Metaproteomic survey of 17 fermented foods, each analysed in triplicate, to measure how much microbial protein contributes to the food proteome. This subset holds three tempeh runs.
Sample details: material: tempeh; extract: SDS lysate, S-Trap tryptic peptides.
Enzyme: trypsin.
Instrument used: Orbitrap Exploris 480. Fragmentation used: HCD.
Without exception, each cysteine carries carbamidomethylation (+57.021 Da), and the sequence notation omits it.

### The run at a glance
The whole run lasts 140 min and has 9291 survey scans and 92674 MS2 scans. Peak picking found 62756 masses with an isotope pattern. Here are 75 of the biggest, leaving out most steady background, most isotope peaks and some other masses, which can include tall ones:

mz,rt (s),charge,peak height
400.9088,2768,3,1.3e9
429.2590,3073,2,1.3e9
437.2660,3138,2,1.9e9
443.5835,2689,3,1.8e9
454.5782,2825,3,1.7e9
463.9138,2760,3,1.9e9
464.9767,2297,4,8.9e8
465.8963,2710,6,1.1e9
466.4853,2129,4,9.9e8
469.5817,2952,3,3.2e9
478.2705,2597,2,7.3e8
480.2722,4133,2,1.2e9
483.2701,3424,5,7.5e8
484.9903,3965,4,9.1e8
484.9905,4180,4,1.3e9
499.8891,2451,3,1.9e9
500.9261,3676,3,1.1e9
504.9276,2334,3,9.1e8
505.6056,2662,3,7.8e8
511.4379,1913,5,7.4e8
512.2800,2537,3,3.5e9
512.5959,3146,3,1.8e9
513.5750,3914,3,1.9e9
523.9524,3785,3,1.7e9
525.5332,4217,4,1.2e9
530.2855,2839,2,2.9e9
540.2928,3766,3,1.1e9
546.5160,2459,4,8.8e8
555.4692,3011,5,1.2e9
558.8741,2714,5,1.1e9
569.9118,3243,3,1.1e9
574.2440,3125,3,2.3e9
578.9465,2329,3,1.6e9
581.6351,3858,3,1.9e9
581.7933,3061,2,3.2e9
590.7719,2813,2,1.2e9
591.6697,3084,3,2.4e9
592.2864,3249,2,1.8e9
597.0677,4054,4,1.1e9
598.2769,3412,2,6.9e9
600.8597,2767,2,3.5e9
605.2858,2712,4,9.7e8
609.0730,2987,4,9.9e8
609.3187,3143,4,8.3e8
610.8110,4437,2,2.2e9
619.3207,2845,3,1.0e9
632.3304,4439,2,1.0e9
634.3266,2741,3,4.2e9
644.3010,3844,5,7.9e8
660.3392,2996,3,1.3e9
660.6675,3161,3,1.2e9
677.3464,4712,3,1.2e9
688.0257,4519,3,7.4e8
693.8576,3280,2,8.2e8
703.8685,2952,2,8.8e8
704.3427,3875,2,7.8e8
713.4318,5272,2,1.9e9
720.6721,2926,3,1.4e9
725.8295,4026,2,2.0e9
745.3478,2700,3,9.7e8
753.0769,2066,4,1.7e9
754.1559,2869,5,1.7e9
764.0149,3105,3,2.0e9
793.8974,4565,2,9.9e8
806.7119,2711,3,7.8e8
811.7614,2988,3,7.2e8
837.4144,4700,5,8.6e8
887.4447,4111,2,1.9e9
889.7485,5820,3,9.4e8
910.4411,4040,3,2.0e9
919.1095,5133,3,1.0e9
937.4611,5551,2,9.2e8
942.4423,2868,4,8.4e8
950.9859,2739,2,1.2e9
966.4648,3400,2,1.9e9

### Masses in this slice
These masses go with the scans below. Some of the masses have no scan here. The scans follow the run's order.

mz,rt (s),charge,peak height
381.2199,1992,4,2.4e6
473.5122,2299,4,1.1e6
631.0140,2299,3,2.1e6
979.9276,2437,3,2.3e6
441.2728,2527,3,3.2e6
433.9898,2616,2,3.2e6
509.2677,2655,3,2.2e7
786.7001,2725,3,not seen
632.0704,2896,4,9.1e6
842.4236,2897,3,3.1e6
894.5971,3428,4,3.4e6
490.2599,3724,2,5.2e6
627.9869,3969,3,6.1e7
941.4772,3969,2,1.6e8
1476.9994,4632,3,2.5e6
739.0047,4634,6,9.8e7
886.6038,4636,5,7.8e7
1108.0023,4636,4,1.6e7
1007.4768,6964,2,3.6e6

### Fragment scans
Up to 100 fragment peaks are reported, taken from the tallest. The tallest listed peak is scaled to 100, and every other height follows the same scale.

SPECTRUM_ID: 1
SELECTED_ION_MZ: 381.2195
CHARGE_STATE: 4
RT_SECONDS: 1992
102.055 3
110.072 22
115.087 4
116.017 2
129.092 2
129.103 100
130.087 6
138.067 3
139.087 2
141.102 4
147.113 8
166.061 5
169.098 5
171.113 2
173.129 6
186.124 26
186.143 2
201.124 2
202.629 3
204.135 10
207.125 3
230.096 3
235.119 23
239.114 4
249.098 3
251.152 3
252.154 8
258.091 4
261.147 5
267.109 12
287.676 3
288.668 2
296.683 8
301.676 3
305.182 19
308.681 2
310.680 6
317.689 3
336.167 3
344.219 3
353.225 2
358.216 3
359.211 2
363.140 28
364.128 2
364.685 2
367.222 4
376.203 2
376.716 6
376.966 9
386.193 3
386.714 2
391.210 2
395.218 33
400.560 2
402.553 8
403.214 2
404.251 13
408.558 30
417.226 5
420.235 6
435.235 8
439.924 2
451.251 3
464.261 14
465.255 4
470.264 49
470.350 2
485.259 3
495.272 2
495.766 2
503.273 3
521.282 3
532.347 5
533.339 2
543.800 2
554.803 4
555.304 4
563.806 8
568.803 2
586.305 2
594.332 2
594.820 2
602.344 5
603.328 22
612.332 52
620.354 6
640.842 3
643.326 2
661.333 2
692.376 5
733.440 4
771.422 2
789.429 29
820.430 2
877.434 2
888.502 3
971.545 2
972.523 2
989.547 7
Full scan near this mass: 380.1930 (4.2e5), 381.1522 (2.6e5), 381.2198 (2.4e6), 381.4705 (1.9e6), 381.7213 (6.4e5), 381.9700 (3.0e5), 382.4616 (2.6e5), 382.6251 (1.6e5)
Proposed sequence: IGKPHTVPCKVTGK
Match confidence: very strong
Runners-up: none in contention
Fragment assignments: 147.113 is y1; 204.135 is y2; 305.182 is y3; 404.251 is y4; 202.629 is y4 2+; 532.347 is y5; 692.376 is y6; 789.429 is y7; 395.218 is y7 2+; 888.502 is y8; 989.547 is y9; 495.272 is y9 2+; 563.806 is y10 2+; 376.203 is y10 3+; 612.332 is y11 2+; 408.558 is y11 3+; 451.251 is y12 3+; 470.264 is y13 3+; 171.113 is b2; 317.689 is b6 2+; 733.440 is b7; 367.222 is b7 2+; 495.766 is b9 2+; 129.103 is y1-H2O; 130.087 is y1-NH3; 186.124 is y2-H2O; 771.422 is y7-H2O; 971.545 is y9-H2O; 554.803 is y10-H2O 2+; 603.328 is y11-H2O 2+; 141.102 is b3-H2O 2+; 308.681 is b6-H2O 2+; 358.216 is b7-H2O 2+; 376.716 is precursor-H2O 4+; 376.966 is precursor-NH3 4+; 173.129 is int(TV-CO); 201.124 is int(TV); 207.125 is int(PH-CO); 230.096 is int(PC-CO); 235.119 is int(PH); 239.114 is int(HT); 258.091 is int(PC); 336.167 is int(PHT); 420.235 is int(GKPH); 435.235 is int(PHTV); 464.261 is int(KPHT); 586.305 is int(PCKVT); 643.326 is int(PCKVTG); 110.072 is immonium H; 555.304 is y10-H2O 2+ 13C

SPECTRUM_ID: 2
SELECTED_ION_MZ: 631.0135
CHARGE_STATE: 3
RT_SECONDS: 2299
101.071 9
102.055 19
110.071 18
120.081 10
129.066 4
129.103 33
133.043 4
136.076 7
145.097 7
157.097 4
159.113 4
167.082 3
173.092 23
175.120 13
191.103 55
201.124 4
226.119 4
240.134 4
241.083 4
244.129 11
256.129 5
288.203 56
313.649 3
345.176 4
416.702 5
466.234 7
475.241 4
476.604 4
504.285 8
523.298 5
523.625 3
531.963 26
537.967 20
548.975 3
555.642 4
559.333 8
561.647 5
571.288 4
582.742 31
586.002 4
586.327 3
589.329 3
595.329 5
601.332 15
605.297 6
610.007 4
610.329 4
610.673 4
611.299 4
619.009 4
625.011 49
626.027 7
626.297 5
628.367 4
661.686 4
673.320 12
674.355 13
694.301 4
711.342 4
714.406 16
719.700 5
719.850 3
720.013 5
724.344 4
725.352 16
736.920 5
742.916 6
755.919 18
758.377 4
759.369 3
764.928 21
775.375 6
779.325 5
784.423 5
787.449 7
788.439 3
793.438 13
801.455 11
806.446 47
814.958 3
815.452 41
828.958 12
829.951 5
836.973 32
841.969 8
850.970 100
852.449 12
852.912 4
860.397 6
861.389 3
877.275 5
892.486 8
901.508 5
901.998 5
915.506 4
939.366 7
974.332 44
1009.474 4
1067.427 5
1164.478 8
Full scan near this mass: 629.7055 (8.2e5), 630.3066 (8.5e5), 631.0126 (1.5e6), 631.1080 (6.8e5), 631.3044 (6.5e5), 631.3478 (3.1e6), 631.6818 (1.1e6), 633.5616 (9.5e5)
Proposed sequence: VEARDVKRTTVTATTATA
Match confidence: strong
Runners-up: none in contention
Fragment assignments: 191.103 is y2; 571.288 is b5; 628.367 is b11 2+; 714.406 is b13 2+; 764.928 is b14 2+; 815.452 is b15 2+; 850.970 is b16 2+; 901.508 is b17 2+; 173.092 is y2-H2O; 244.129 is y3-H2O; 345.176 is y4-H2O; 787.449 is y15-H2O 2+; 755.919 is b14-H2O 2+; 806.446 is b15-H2O 2+; 841.969 is b16-H2O 2+; 892.486 is b17-H2O 2+; 201.124 is a2; 625.011 is precursor-H2O 3+; 102.055 is immonium E

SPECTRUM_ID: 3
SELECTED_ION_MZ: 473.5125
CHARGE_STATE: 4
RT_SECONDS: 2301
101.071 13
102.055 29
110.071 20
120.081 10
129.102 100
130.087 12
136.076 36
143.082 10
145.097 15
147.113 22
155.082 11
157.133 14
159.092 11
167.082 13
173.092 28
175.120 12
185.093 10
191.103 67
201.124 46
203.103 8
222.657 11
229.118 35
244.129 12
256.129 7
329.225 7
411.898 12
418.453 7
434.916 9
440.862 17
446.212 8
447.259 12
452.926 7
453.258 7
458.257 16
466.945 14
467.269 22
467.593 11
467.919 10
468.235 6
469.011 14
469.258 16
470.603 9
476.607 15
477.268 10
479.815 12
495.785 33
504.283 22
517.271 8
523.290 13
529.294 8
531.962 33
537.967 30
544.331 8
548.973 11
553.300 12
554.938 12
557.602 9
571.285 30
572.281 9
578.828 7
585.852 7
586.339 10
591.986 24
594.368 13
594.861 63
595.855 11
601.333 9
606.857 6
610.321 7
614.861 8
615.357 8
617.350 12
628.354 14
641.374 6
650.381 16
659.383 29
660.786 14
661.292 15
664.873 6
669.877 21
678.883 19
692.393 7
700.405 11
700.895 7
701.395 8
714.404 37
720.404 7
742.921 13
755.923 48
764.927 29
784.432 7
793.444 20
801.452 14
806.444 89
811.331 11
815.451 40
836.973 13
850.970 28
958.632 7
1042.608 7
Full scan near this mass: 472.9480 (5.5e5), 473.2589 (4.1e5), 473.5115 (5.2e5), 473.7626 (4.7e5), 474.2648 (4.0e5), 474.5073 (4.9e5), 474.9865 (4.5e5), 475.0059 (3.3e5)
The same neutral mass as scan 2, at another charge and at about the same time. Recurring here: scan 2's b5, b13 2+, b14 2+, b15 2+, b16 2+ and y2.
Proposed sequence: VEARDVKRTTVTATTATA
Match confidence: very strong
Runners-up: none in contention
Fragment assignments: 191.103 is y2; 229.118 is b2; 571.285 is b5; 578.828 is b10 2+; 678.883 is b12 2+; 452.926 is b12 3+; 714.404 is b13 2+; 476.607 is b13 3+; 764.927 is b14 2+; 815.451 is b15 2+; 850.970 is b16 2+; 601.333 is b17 3+; 173.092 is y2-H2O; 244.129 is y3-H2O; 669.877 is b12-H2O 2+; 755.923 is b14-H2O 2+; 806.444 is b15-H2O 2+; 201.124 is a2; 469.011 is precursor-H2O 4+; 469.258 is precursor-NH3 4+; 102.055 is immonium E; 453.258 is b12 3+ 13C

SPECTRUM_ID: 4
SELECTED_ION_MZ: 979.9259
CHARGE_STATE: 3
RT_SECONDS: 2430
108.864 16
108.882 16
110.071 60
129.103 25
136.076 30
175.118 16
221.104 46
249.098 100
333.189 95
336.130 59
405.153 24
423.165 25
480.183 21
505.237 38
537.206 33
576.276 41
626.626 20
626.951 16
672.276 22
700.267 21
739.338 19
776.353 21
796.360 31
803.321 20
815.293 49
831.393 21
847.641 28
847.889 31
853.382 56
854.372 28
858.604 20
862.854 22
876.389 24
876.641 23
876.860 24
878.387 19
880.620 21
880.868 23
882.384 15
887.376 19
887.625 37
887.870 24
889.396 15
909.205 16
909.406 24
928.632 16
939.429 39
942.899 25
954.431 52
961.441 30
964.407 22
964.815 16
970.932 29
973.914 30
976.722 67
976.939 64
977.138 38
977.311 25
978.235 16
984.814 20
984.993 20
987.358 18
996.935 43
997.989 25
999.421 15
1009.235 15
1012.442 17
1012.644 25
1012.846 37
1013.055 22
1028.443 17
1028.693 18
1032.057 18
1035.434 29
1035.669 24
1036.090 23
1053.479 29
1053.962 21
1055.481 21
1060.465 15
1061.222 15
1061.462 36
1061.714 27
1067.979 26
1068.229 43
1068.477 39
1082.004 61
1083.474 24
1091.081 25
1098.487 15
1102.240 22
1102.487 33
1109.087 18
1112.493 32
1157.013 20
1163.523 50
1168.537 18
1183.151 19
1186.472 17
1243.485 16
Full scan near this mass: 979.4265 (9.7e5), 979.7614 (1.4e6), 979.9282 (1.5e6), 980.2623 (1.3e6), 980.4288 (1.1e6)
Proposed sequence: none found

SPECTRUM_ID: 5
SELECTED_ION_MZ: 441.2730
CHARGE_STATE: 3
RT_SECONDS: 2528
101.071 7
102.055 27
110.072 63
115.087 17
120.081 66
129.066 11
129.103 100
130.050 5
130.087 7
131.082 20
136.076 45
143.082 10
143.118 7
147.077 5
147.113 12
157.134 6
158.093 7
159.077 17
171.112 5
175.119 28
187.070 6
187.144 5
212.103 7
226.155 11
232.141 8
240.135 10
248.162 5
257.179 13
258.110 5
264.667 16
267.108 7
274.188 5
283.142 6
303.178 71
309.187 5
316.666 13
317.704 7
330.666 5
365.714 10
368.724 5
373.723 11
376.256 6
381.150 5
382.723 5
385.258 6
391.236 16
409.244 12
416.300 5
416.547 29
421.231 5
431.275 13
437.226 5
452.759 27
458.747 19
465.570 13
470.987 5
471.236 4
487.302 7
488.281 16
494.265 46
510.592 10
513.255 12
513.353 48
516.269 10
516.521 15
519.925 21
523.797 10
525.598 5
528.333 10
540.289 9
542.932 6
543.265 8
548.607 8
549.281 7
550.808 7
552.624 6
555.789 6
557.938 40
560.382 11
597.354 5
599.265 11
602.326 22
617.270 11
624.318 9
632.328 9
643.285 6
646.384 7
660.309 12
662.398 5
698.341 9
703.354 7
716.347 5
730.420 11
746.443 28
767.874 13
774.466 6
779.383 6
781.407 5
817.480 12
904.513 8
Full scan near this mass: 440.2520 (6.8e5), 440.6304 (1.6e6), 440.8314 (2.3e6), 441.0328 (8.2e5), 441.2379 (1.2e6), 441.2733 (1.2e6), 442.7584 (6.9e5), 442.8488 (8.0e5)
Proposed sequence: KKELYFPLRK
Match confidence: strong
Runners-up: none in contention
Fragment assignments: 147.113 is y1; 416.300 is y3; 513.353 is y4; 257.179 is y4 2+; 597.354 is y9 2+; 129.103 is b2 2+; 130.087 is y1-NH3; 102.055 is immonium E; 120.081 is immonium F; 136.076 is immonium Y

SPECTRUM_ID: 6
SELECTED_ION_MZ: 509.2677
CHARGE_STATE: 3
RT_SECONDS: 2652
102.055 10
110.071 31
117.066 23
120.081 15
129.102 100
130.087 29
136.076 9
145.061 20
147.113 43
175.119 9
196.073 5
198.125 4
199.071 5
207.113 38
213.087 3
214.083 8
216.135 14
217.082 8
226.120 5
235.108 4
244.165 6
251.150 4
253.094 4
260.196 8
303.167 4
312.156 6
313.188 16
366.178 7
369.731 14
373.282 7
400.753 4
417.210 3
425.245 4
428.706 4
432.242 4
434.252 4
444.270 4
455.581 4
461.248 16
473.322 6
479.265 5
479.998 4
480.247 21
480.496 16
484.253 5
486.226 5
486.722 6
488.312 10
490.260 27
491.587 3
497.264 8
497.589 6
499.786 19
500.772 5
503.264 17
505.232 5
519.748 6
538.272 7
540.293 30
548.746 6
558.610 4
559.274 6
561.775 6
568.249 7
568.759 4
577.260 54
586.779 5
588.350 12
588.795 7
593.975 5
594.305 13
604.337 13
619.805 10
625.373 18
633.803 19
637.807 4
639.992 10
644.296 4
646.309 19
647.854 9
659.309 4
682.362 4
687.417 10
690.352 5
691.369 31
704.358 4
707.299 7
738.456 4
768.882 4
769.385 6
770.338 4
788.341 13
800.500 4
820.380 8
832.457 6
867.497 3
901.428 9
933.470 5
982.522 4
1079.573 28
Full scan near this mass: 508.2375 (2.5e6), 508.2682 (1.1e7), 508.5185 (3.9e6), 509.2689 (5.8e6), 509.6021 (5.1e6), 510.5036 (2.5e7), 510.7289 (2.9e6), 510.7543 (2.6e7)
Proposed sequence: GSSSKPDELHDIIK
Match confidence: very strong
Runners-up: none in contention
Fragment assignments: 147.113 is y1; 260.196 is y2; 373.282 is y3; 488.312 is y4; 625.373 is y5; 313.188 is y5 2+; 738.456 is y6; 369.731 is y6 2+; 867.497 is y7; 434.252 is y7 2+; 982.522 is y8; 1079.573 is y9; 540.293 is y9 2+; 604.337 is y10 2+; 647.854 is y11 2+; 432.242 is y11 3+; 691.369 is y12 2+; 461.248 is y12 3+; 490.260 is y13 3+; 145.061 is b2; 659.309 is b7; 788.341 is b8; 901.428 is b9; 519.748 is b10 2+; 577.260 is b11 2+; 633.803 is b12 2+; 690.352 is b13 2+; 129.102 is y1-H2O; 130.087 is y1-NH3; 425.245 is y7-H2O 2+; 682.362 is y12-H2O 2+; 214.083 is b3-H2O; 770.338 is b8-H2O; 568.249 is b11-H2O 2+; 117.066 is a2; 503.264 is precursor-H2O 3+; 198.125 is int(SK-H2O); 213.087 is int(PD); 216.135 is int(SK); 251.150 is int(LH); 253.094 is int(HD); 303.167 is int(SSK); 366.178 is int(LHD); 479.265 is int(LHDI); 707.299 is int(PDELHD); 102.055 is immonium E; 110.071 is immonium H

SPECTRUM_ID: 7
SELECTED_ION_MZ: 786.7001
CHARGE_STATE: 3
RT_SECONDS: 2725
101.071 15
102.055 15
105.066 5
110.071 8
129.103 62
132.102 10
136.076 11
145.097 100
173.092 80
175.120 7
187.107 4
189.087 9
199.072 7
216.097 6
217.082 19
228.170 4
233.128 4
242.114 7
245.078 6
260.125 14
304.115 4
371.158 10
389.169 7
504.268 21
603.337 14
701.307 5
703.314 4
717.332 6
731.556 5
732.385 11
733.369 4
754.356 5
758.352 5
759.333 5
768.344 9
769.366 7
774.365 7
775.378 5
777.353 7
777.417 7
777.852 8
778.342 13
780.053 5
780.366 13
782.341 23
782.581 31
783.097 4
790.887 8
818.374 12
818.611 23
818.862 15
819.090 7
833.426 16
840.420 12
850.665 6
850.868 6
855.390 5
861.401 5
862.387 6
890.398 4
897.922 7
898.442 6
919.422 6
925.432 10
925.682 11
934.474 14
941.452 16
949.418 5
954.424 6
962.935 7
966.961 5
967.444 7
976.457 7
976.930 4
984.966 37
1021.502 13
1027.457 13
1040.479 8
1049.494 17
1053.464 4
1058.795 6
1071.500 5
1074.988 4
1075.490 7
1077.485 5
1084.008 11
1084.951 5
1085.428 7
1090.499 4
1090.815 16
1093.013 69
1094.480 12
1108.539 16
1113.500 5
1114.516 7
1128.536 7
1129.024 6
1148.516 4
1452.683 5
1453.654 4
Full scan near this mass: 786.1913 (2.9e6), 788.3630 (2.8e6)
Proposed sequence: TASESSDVKESQSSTTEVKDEL selected as M+1
Match confidence: strong
Runners-up: none in contention
Fragment assignments: 132.102 is y1; 504.268 is y4; 603.337 is y5; 732.385 is y6; 833.426 is y7; 934.474 is y8; 1021.502 is y9; 1108.539 is y10; 1452.683 is y13; 790.887 is y14 2+; 840.420 is y15 2+; 941.452 is y17 2+; 984.966 is y18 2+; 1049.494 is y19 2+; 1093.013 is y20 2+; 173.092 is b2; 260.125 is b3; 389.169 is b4; 1113.500 is b21 2+; 976.457 is y18-NH3 2+; 1084.008 is y20-H2O 2+; 242.114 is b3-H2O; 371.158 is b4-H2O; 703.314 is b14-H2O 2+; 145.097 is a2; 780.366 is precursor-H2O 3+; 189.087 is int(ST); 199.072 is int(SE-H2O); 216.097 is int(SQ); 217.082 is int(SE); 228.170 is int(VK); 245.078 is int(DE); 304.115 is int(SES); 101.071 is immonium Q; 102.055 is immonium E

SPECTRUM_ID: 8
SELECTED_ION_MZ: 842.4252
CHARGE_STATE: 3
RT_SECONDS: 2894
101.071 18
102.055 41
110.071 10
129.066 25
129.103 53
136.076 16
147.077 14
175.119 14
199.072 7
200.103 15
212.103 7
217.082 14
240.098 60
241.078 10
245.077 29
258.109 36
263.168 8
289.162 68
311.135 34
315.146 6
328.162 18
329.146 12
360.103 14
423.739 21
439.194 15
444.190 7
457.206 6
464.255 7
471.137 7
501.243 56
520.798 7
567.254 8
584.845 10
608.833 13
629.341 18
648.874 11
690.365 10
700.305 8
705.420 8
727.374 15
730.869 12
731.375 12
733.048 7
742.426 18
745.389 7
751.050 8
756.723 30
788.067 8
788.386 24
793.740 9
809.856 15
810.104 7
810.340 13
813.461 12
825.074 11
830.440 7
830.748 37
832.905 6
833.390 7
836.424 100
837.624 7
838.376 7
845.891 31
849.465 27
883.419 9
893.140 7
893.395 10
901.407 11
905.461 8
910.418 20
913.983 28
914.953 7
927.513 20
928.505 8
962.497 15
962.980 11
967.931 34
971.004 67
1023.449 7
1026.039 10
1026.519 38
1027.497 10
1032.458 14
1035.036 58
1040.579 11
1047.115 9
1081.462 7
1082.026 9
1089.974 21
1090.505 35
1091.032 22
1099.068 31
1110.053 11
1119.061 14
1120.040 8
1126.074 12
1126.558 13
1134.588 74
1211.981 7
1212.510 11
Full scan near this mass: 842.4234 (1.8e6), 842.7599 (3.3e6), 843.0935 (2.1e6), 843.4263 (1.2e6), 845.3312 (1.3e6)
Proposed sequence: EQAQQNECQIQKLNALKPDNR
Match confidence: very strong
Runners-up: none in contention
Fragment assignments: 175.119 is y1; 289.162 is y2; 501.243 is y4; 629.341 is y5; 742.426 is y6; 813.461 is y7; 927.513 is y8; 464.255 is y8 2+; 1040.579 is y9; 520.798 is y9 2+; 584.845 is y10 2+; 648.874 is y11 2+; 705.420 is y12 2+; 849.465 is y14 2+; 913.983 is y15 2+; 971.004 is y16 2+; 1035.036 is y17 2+; 1099.068 is y18 2+; 733.048 is y18 3+; 1134.588 is y19 2+; 756.723 is y19 3+; 258.109 is b2; 329.146 is b3; 457.206 is b4; 1119.061 is b19 2+; 905.461 is y15-NH3 2+; 962.497 is y16-NH3 2+; 1026.039 is y17-H2O 2+; 1026.519 is y17-NH3 2+; 1126.074 is y19-NH3 2+; 240.098 is b2-H2O; 241.078 is b2-NH3; 311.135 is b3-H2O; 439.194 is b4-H2O; 567.254 is b5-H2O; 810.340 is b7-H2O; 1212.510 is b10-NH3; 883.419 is b15-H2O 2+; 1110.053 is b19-H2O 2+; 102.055 is a1; 836.424 is precursor-H2O 3+; 200.103 is int(QA); 328.162 is int(QAQ); 101.071 is immonium Q

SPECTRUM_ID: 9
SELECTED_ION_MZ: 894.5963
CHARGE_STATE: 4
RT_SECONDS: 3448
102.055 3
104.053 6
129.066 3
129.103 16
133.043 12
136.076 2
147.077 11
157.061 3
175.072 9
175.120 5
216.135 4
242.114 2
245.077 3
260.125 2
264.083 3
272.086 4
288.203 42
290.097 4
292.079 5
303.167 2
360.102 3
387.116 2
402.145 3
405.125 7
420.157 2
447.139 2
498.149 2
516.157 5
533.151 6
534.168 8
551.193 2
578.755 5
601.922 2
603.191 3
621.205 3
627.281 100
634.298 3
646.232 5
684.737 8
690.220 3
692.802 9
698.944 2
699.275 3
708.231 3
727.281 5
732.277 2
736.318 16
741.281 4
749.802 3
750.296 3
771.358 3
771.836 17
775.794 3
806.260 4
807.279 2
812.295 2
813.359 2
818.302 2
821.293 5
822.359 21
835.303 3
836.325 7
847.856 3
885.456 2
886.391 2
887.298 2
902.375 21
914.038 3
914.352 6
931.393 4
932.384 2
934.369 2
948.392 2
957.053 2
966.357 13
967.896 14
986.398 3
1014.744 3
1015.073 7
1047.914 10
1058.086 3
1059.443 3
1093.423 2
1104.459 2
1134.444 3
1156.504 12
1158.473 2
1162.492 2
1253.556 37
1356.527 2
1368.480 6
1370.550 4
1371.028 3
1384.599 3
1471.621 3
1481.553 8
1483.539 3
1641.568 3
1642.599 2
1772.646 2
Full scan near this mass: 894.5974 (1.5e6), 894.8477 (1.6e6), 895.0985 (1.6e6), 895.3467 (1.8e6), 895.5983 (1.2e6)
Proposed sequence: SSDDESSKPCCDLCMCTASMPPQCHCADIR
Match confidence: very strong
Runners-up: none in contention
Fragment assignments: 175.120 is y1; 288.203 is y2; 634.298 is y5; 771.358 is y6; 931.393 is y7; 1059.443 is y8; 1156.504 is y9; 578.755 is y9 2+; 1253.556 is y10; 627.281 is y10 2+; 1384.599 is y11; 692.802 is y11 2+; 1471.621 is y12; 736.318 is y12 2+; 771.836 is y13 2+; 822.359 is y14 2+; 902.375 is y15 2+; 601.922 is y15 3+; 967.896 is y16 2+; 1047.914 is y17 2+; 698.944 is y17 3+; 1104.459 is y18 2+; 1014.744 is y25 3+; 1134.444 is y28 3+; 175.072 is b2; 290.097 is b3; 405.125 is b4; 534.168 is b5; 621.205 is b6; 708.231 is b7; 836.325 is b8; 1093.423 is b10; 1368.480 is b12; 684.737 is b12 2+; 1481.553 is b13; 741.281 is b13 2+; 1641.568 is b14; 821.293 is b14 2+; 1772.646 is b15; 914.352 is y7-NH3; 813.359 is y14-H2O 2+; 157.061 is b2-H2O; 272.086 is b3-H2O; 387.116 is b4-H2O; 516.157 is b5-H2O; 603.191 is b6-H2O; 690.220 is b7-H2O; 732.277 is b13-H2O 2+; 812.295 is b14-H2O 2+; 147.077 is a2; 216.135 is int(SK); 242.114 is int(TAS-H2O); 245.077 is int(DE); 260.125 is int(TAS); 264.083 is int(CM-CO); 292.079 is int(CM); 303.167 is int(SSK); 360.102 is int(DDE); 420.157 is int(CTAS); 447.139 is int(SDDE); 533.151 is int(PCCD); 646.232 is int(PCCDL); 806.260 is int(PCCDLC); 102.055 is immonium E; 104.053 is immonium M; 133.043 is immonium C(cam); 699.275 is y17 3+ 13C; 1015.073 is y25 3+ 13C

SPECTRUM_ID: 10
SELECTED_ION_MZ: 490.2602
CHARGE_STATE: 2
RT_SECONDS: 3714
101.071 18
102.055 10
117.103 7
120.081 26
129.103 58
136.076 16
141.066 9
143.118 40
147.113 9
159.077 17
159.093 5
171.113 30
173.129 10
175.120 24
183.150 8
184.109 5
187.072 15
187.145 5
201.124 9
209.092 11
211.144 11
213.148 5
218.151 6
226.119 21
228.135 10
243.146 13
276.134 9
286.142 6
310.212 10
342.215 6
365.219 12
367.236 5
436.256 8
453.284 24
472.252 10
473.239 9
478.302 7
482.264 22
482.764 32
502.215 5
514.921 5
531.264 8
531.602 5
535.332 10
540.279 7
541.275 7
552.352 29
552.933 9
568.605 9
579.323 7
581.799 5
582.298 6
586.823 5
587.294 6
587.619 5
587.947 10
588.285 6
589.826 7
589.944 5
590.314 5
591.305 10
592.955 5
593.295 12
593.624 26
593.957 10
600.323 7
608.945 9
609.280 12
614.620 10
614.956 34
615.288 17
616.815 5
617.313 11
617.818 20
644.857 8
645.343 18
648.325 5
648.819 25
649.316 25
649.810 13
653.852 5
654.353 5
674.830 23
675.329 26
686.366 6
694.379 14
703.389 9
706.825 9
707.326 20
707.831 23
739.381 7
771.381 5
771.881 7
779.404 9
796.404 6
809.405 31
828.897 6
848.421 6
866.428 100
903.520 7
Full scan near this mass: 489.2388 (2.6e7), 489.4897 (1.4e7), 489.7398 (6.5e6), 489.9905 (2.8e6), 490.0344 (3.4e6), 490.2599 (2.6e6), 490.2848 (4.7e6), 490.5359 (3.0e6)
Proposed sequence: LGDTDLFAK
Match confidence: very strong
Runners-up: none in contention
Fragment assignments: 147.113 is y1; 218.151 is y2; 365.219 is y3; 478.302 is y4; 694.379 is y6; 809.405 is y7; 866.428 is y8; 171.113 is b2; 286.142 is b3; 502.215 is b5; 129.103 is y1-H2O; 201.124 is y2-NH3; 848.421 is y8-H2O; 143.118 is a2; 120.081 is immonium F

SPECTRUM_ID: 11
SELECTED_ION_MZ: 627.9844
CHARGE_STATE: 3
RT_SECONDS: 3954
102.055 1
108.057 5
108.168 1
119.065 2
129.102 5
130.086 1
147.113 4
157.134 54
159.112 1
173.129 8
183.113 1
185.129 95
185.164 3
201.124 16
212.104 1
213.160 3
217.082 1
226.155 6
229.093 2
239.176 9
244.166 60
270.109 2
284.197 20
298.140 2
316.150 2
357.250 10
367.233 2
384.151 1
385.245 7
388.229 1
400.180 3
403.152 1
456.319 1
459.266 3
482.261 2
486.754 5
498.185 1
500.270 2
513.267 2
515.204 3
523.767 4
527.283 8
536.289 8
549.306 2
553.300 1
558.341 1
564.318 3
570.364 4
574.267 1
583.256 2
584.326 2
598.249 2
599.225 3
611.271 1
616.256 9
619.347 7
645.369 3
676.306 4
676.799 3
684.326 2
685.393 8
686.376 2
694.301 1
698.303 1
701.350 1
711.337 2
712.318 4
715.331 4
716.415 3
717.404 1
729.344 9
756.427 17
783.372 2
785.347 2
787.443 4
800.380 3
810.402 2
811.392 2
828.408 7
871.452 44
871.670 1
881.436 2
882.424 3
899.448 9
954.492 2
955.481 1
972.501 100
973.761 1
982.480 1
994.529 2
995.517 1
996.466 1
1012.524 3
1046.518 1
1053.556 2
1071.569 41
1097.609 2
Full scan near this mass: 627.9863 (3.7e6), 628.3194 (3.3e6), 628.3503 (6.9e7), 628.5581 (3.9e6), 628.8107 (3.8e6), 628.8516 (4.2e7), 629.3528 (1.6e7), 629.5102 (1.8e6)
Proposed sequence: NNPDATATPGGVAASVAAAAR
Match confidence: strong
Runners-up: none in contention
Fragment assignments: 388.229 is y4; 459.266 is y5; 558.341 is y6; 645.369 is y7; 716.415 is y8; 787.443 is y9; 1097.609 is y13; 549.306 is y13 2+; 229.093 is b2; 785.347 is b8
Apparently also in the isolation window: ALVTDADNVIPK/2 at m/z 628.35, with 147.113 is y1; 185.129 is b2; 244.166 is y2; 284.197 is b3; 357.250 is y3; 385.245 is b4; 456.319 is y4; 500.270 is b5; 570.364 is y5; 685.393 is y6; 756.427 is y7; 800.380 is b8; 871.452 is y8; 899.448 is b9; 972.501 is y9; 1071.569 is y10

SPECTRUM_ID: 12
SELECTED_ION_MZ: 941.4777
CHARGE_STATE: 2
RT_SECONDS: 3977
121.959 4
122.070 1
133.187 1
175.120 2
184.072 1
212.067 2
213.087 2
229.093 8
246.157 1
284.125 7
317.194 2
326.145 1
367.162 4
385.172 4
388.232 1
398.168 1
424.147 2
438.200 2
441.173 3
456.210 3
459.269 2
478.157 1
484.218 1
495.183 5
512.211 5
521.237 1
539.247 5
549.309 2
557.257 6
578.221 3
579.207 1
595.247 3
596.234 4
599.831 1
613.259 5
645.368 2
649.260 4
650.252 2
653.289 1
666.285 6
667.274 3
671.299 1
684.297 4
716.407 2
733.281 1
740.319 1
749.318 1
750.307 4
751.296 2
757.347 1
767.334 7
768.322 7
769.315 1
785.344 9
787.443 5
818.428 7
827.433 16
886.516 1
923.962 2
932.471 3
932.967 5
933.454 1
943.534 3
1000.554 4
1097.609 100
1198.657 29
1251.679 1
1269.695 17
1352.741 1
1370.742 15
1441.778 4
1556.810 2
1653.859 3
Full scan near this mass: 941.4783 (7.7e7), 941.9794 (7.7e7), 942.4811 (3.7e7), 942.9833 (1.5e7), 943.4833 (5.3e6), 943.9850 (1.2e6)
Same neutral mass as scan 11, at another charge and at about the same time. The peaks in common include scan 11's b8, y4, y5, y7, y8, y9, y13 and y13 2+.
Proposed sequence: NNPDATATPGGVAASVAAAAR
Match confidence: very strong
Runners-up: none in contention
Fragment assignments: 175.120 is y1; 246.157 is y2; 317.194 is y3; 388.232 is y4; 459.269 is y5; 645.368 is y7; 716.407 is y8; 787.443 is y9; 886.516 is y10; 943.534 is y11; 1000.554 is y12; 1097.609 is y13; 549.309 is y13 2+; 1198.657 is y14; 599.831 is y14 2+; 1269.695 is y15; 1370.742 is y16; 1441.778 is y17; 1556.810 is y18; 1653.859 is y19; 827.433 is y19 2+; 229.093 is b2; 326.145 is b3; 441.173 is b4; 512.211 is b5; 613.259 is b6; 684.297 is b7; 785.344 is b8; 1251.679 is y15-H2O; 1352.741 is y16-H2O; 818.428 is y19-H2O 2+; 212.067 is b2-NH3; 424.147 is b4-NH3; 495.183 is b5-NH3; 595.247 is b6-H2O; 596.234 is b6-NH3; 666.285 is b7-H2O; 667.274 is b7-NH3; 767.334 is b8-H2O; 768.322 is b8-NH3; 484.218 is a5; 757.347 is a8; 932.471 is precursor-H2O 2+; 932.967 is precursor-NH3 2+; 213.087 is int(PD); 284.125 is int(PDA); 385.172 is int(PDAT); 398.168 is int(NPDA); 456.210 is int(PDATA); 557.257 is int(PDATAT)

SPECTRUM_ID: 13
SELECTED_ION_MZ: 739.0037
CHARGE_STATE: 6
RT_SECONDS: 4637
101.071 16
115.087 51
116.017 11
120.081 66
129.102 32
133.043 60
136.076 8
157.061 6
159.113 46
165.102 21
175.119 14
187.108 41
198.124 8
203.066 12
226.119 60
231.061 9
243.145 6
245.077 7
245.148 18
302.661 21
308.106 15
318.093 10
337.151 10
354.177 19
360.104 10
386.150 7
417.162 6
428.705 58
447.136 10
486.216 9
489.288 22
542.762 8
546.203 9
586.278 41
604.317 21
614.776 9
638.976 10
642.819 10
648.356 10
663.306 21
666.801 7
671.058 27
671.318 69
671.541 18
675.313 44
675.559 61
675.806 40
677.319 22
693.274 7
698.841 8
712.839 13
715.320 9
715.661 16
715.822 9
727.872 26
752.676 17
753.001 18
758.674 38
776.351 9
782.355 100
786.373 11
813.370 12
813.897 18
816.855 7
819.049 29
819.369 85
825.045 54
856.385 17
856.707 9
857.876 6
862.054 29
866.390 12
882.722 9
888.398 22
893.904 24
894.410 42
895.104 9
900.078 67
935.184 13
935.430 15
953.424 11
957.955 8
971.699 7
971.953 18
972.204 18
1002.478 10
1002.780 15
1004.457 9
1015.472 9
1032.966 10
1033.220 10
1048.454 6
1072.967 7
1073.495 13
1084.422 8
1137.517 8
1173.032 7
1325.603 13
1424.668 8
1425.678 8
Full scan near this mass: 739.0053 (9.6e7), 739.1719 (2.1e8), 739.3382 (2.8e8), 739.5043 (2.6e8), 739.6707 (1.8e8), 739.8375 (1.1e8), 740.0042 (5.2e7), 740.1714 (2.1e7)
Proposed sequence: VSDDEFNNYKLVFCPQQAEDDKCGDIGISIDHDDGTRR
Match confidence: very strong
Runners-up: none in contention
Fragment assignments: 175.119 is y1; 489.288 is y4; 245.148 is y4 2+; 604.317 is y5; 302.661 is y5 2+; 428.705 is y7 2+; 486.216 is y8 2+; 542.762 is y9 2+; 586.278 is y10 2+; 642.819 is y11 2+; 727.872 is y13 2+; 813.897 is y15 2+; 893.904 is y16 2+; 957.955 is y17 2+; 638.976 is y17 3+; 1015.472 is y18 2+; 677.319 is y18 3+; 715.661 is y19 3+; 1137.517 is y20 2+; 758.674 is y20 3+; 1173.032 is y21 2+; 782.355 is y21 3+; 825.045 is y22 3+; 900.078 is y24 3+; 953.424 is y25 3+; 187.108 is b2; 417.162 is b4; 546.203 is b5; 693.274 is b6; 1084.422 is b9; 1325.603 is b11; 663.306 is b11 2+; 1424.668 is b12; 712.839 is b12 2+; 786.373 is b13 2+; 866.390 is b14 2+; 857.876 is b14-NH3 2+; 159.113 is a2; 198.124 is int(PQ-CO); 203.066 is int(SD); 226.119 is int(PQ); 231.061 is int(DD); 245.077 is int(DE); 308.106 is int(FC); 318.093 is int(SDD); 354.177 is int(PQQ); 360.104 is int(DDE); 386.150 is int(CPQ); 447.136 is int(SDDE); 101.071 is immonium Q; 120.081 is immonium F; 133.043 is immonium C(cam); 136.076 is immonium Y; 894.410 is y16 2+ 13C; 1425.678 is b12 13C

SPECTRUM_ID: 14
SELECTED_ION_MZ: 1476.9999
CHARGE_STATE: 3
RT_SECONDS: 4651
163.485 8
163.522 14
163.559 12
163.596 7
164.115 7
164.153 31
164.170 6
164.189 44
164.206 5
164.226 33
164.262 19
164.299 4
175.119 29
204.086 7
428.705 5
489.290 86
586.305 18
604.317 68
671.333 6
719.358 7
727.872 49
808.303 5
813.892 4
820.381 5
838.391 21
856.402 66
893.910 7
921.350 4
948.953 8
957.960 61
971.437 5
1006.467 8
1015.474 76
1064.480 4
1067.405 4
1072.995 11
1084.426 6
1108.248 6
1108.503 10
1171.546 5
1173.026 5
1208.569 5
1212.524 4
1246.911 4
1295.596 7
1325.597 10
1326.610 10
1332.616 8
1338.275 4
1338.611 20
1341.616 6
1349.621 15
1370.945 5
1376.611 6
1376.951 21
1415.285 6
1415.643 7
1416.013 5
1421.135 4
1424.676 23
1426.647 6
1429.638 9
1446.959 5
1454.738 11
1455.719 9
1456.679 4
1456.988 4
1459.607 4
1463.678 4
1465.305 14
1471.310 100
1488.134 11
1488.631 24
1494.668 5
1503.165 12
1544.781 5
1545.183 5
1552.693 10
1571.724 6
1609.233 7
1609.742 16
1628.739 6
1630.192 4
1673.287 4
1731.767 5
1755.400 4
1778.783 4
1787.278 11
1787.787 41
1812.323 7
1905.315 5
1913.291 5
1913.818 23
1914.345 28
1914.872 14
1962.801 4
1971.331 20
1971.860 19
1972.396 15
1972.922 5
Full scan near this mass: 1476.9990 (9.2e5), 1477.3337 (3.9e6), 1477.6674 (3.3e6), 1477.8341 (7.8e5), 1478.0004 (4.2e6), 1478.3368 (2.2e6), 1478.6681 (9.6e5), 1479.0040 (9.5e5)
Same neutral mass as scan 13, at another charge and at about the same time. Shared peaks include scan 13's y5, y7 2+, y13 2+, y15 2+, y16 2+, y17 2+, y18 2+ and y21 2+.
Proposed sequence: VSDDEFNNYKLVFCPQQAEDDKCGDIGISIDHDDGTRR
Match confidence: very strong
Runners-up: none in contention
Fragment assignments: 175.119 is y1; 489.290 is y4; 604.317 is y5; 856.402 is y7; 428.705 is y7 2+; 971.437 is y8; 1171.546 is y10; 671.333 is y12 2+; 1454.738 is y13; 727.872 is y13 2+; 813.892 is y15 2+; 893.910 is y16 2+; 957.960 is y17 2+; 1015.474 is y18 2+; 1072.995 is y19 2+; 1173.026 is y21 2+; 1349.621 is y24 2+; 1429.638 is y25 2+; 1503.165 is y26 2+; 1552.693 is y27 2+; 1609.233 is y28 2+; 1673.287 is y29 2+; 921.350 is b8; 1084.426 is b9; 1212.524 is b10; 1325.597 is b11; 1424.676 is b12; 1571.724 is b13; 1731.767 is b14; 1488.134 is b25 2+; 1787.278 is b31 2+; 586.305 is y5-H2O; 838.391 is y7-H2O; 719.358 is y13-NH3 2+; 1609.742 is y15-NH3; 948.953 is y17-H2O 2+; 1006.467 is y18-H2O 2+; 1064.480 is y19-NH3 2+; 1421.135 is y25-NH3 2+; 1494.668 is y26-NH3 2+; 1067.405 is b9-NH3; 1778.783 is b31-NH3 2+; 1471.310 is precursor-NH3 3+; 1326.610 is b11 13C; 1488.631 is b25 2+ 13C; 1787.787 is b31 2+ 13C

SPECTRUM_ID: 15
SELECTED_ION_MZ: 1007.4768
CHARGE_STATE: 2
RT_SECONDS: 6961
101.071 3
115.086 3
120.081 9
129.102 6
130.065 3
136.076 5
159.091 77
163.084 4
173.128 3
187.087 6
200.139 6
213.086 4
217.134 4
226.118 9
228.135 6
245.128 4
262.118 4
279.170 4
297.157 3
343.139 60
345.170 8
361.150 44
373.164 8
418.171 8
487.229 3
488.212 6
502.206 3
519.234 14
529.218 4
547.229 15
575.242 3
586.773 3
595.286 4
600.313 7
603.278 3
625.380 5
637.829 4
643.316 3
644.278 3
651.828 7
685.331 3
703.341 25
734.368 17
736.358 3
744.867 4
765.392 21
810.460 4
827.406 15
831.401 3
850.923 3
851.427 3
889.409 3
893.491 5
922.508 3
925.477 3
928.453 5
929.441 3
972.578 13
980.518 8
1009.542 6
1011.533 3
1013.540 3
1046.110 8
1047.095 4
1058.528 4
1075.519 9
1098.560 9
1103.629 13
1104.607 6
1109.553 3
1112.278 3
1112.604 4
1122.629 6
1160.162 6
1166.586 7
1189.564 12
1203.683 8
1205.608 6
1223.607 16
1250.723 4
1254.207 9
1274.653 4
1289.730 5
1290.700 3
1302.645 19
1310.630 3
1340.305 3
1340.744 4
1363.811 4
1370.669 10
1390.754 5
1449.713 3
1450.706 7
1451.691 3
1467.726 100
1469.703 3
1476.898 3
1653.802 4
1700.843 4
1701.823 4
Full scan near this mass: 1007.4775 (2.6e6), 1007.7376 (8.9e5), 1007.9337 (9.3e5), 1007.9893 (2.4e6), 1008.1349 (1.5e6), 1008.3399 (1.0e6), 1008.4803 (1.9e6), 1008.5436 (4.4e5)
Proposed sequence: SSWWPFGGESKPQFNIF
Match confidence: very strong
Runners-up: none in contention
Fragment assignments: 279.170 is y2; 765.392 is y6; 893.491 is y7; 980.518 is y8; 1109.553 is y9; 1166.586 is y10; 1223.607 is y11; 1370.669 is y12; 1467.726 is y13; 734.368 is y13 2+; 1653.802 is y14; 827.406 is y14 2+; 361.150 is b3; 547.229 is b4; 644.278 is b5; 1449.713 is y13-H2O; 1450.706 is y13-NH3; 343.139 is b3-H2O; 529.218 is b4-H2O; 519.234 is a4; 200.139 is int(NI-CO); 217.134 is int(PF-CO); 226.118 is int(PQ); 228.135 is int(NI); 245.128 is int(PF); 262.118 is int(FN); 345.170 is int(WW-CO); 373.164 is int(WW); 487.229 is int(PQFN); 488.212 is int(PFGGE); 575.242 is int(PFGGES); 600.313 is int(PQFNI); 101.071 is immonium Q; 120.081 is immonium F; 159.091 is immonium W

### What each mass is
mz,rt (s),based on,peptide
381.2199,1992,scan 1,IGKPHTVPCKVTGK
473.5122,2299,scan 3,VEARDVKRTTVTATTATA
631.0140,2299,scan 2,VEARDVKRTTVTATTATA
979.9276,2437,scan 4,not assigned
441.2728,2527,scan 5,KKELYFPLRK
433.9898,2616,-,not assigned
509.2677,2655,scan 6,GSSSKPDELHDIIK
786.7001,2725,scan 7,TASESSDVKESQSSTTEVKDEL selected as M+1
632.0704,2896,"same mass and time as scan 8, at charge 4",EQAQQNECQIQKLNALKPDNR
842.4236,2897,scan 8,EQAQQNECQIQKLNALKPDNR
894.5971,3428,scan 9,SSDDESSKPCCDLCMCTASMPPQCHCADIR
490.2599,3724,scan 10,LGDTDLFAK
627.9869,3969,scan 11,NNPDATATPGGVAASVAAAAR
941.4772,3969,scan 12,NNPDATATPGGVAASVAAAAR
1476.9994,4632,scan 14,VSDDEFNNYKLVFCPQQAEDDKCGDIGISIDHDDGTRR
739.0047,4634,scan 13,VSDDEFNNYKLVFCPQQAEDDKCGDIGISIDHDDGTRR
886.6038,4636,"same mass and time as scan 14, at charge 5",VSDDEFNNYKLVFCPQQAEDDKCGDIGISIDHDDGTRR
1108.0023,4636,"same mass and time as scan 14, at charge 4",VSDDEFNNYKLVFCPQQAEDDKCGDIGISIDHDDGTRR
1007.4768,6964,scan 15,SSWWPFGGESKPQFNIF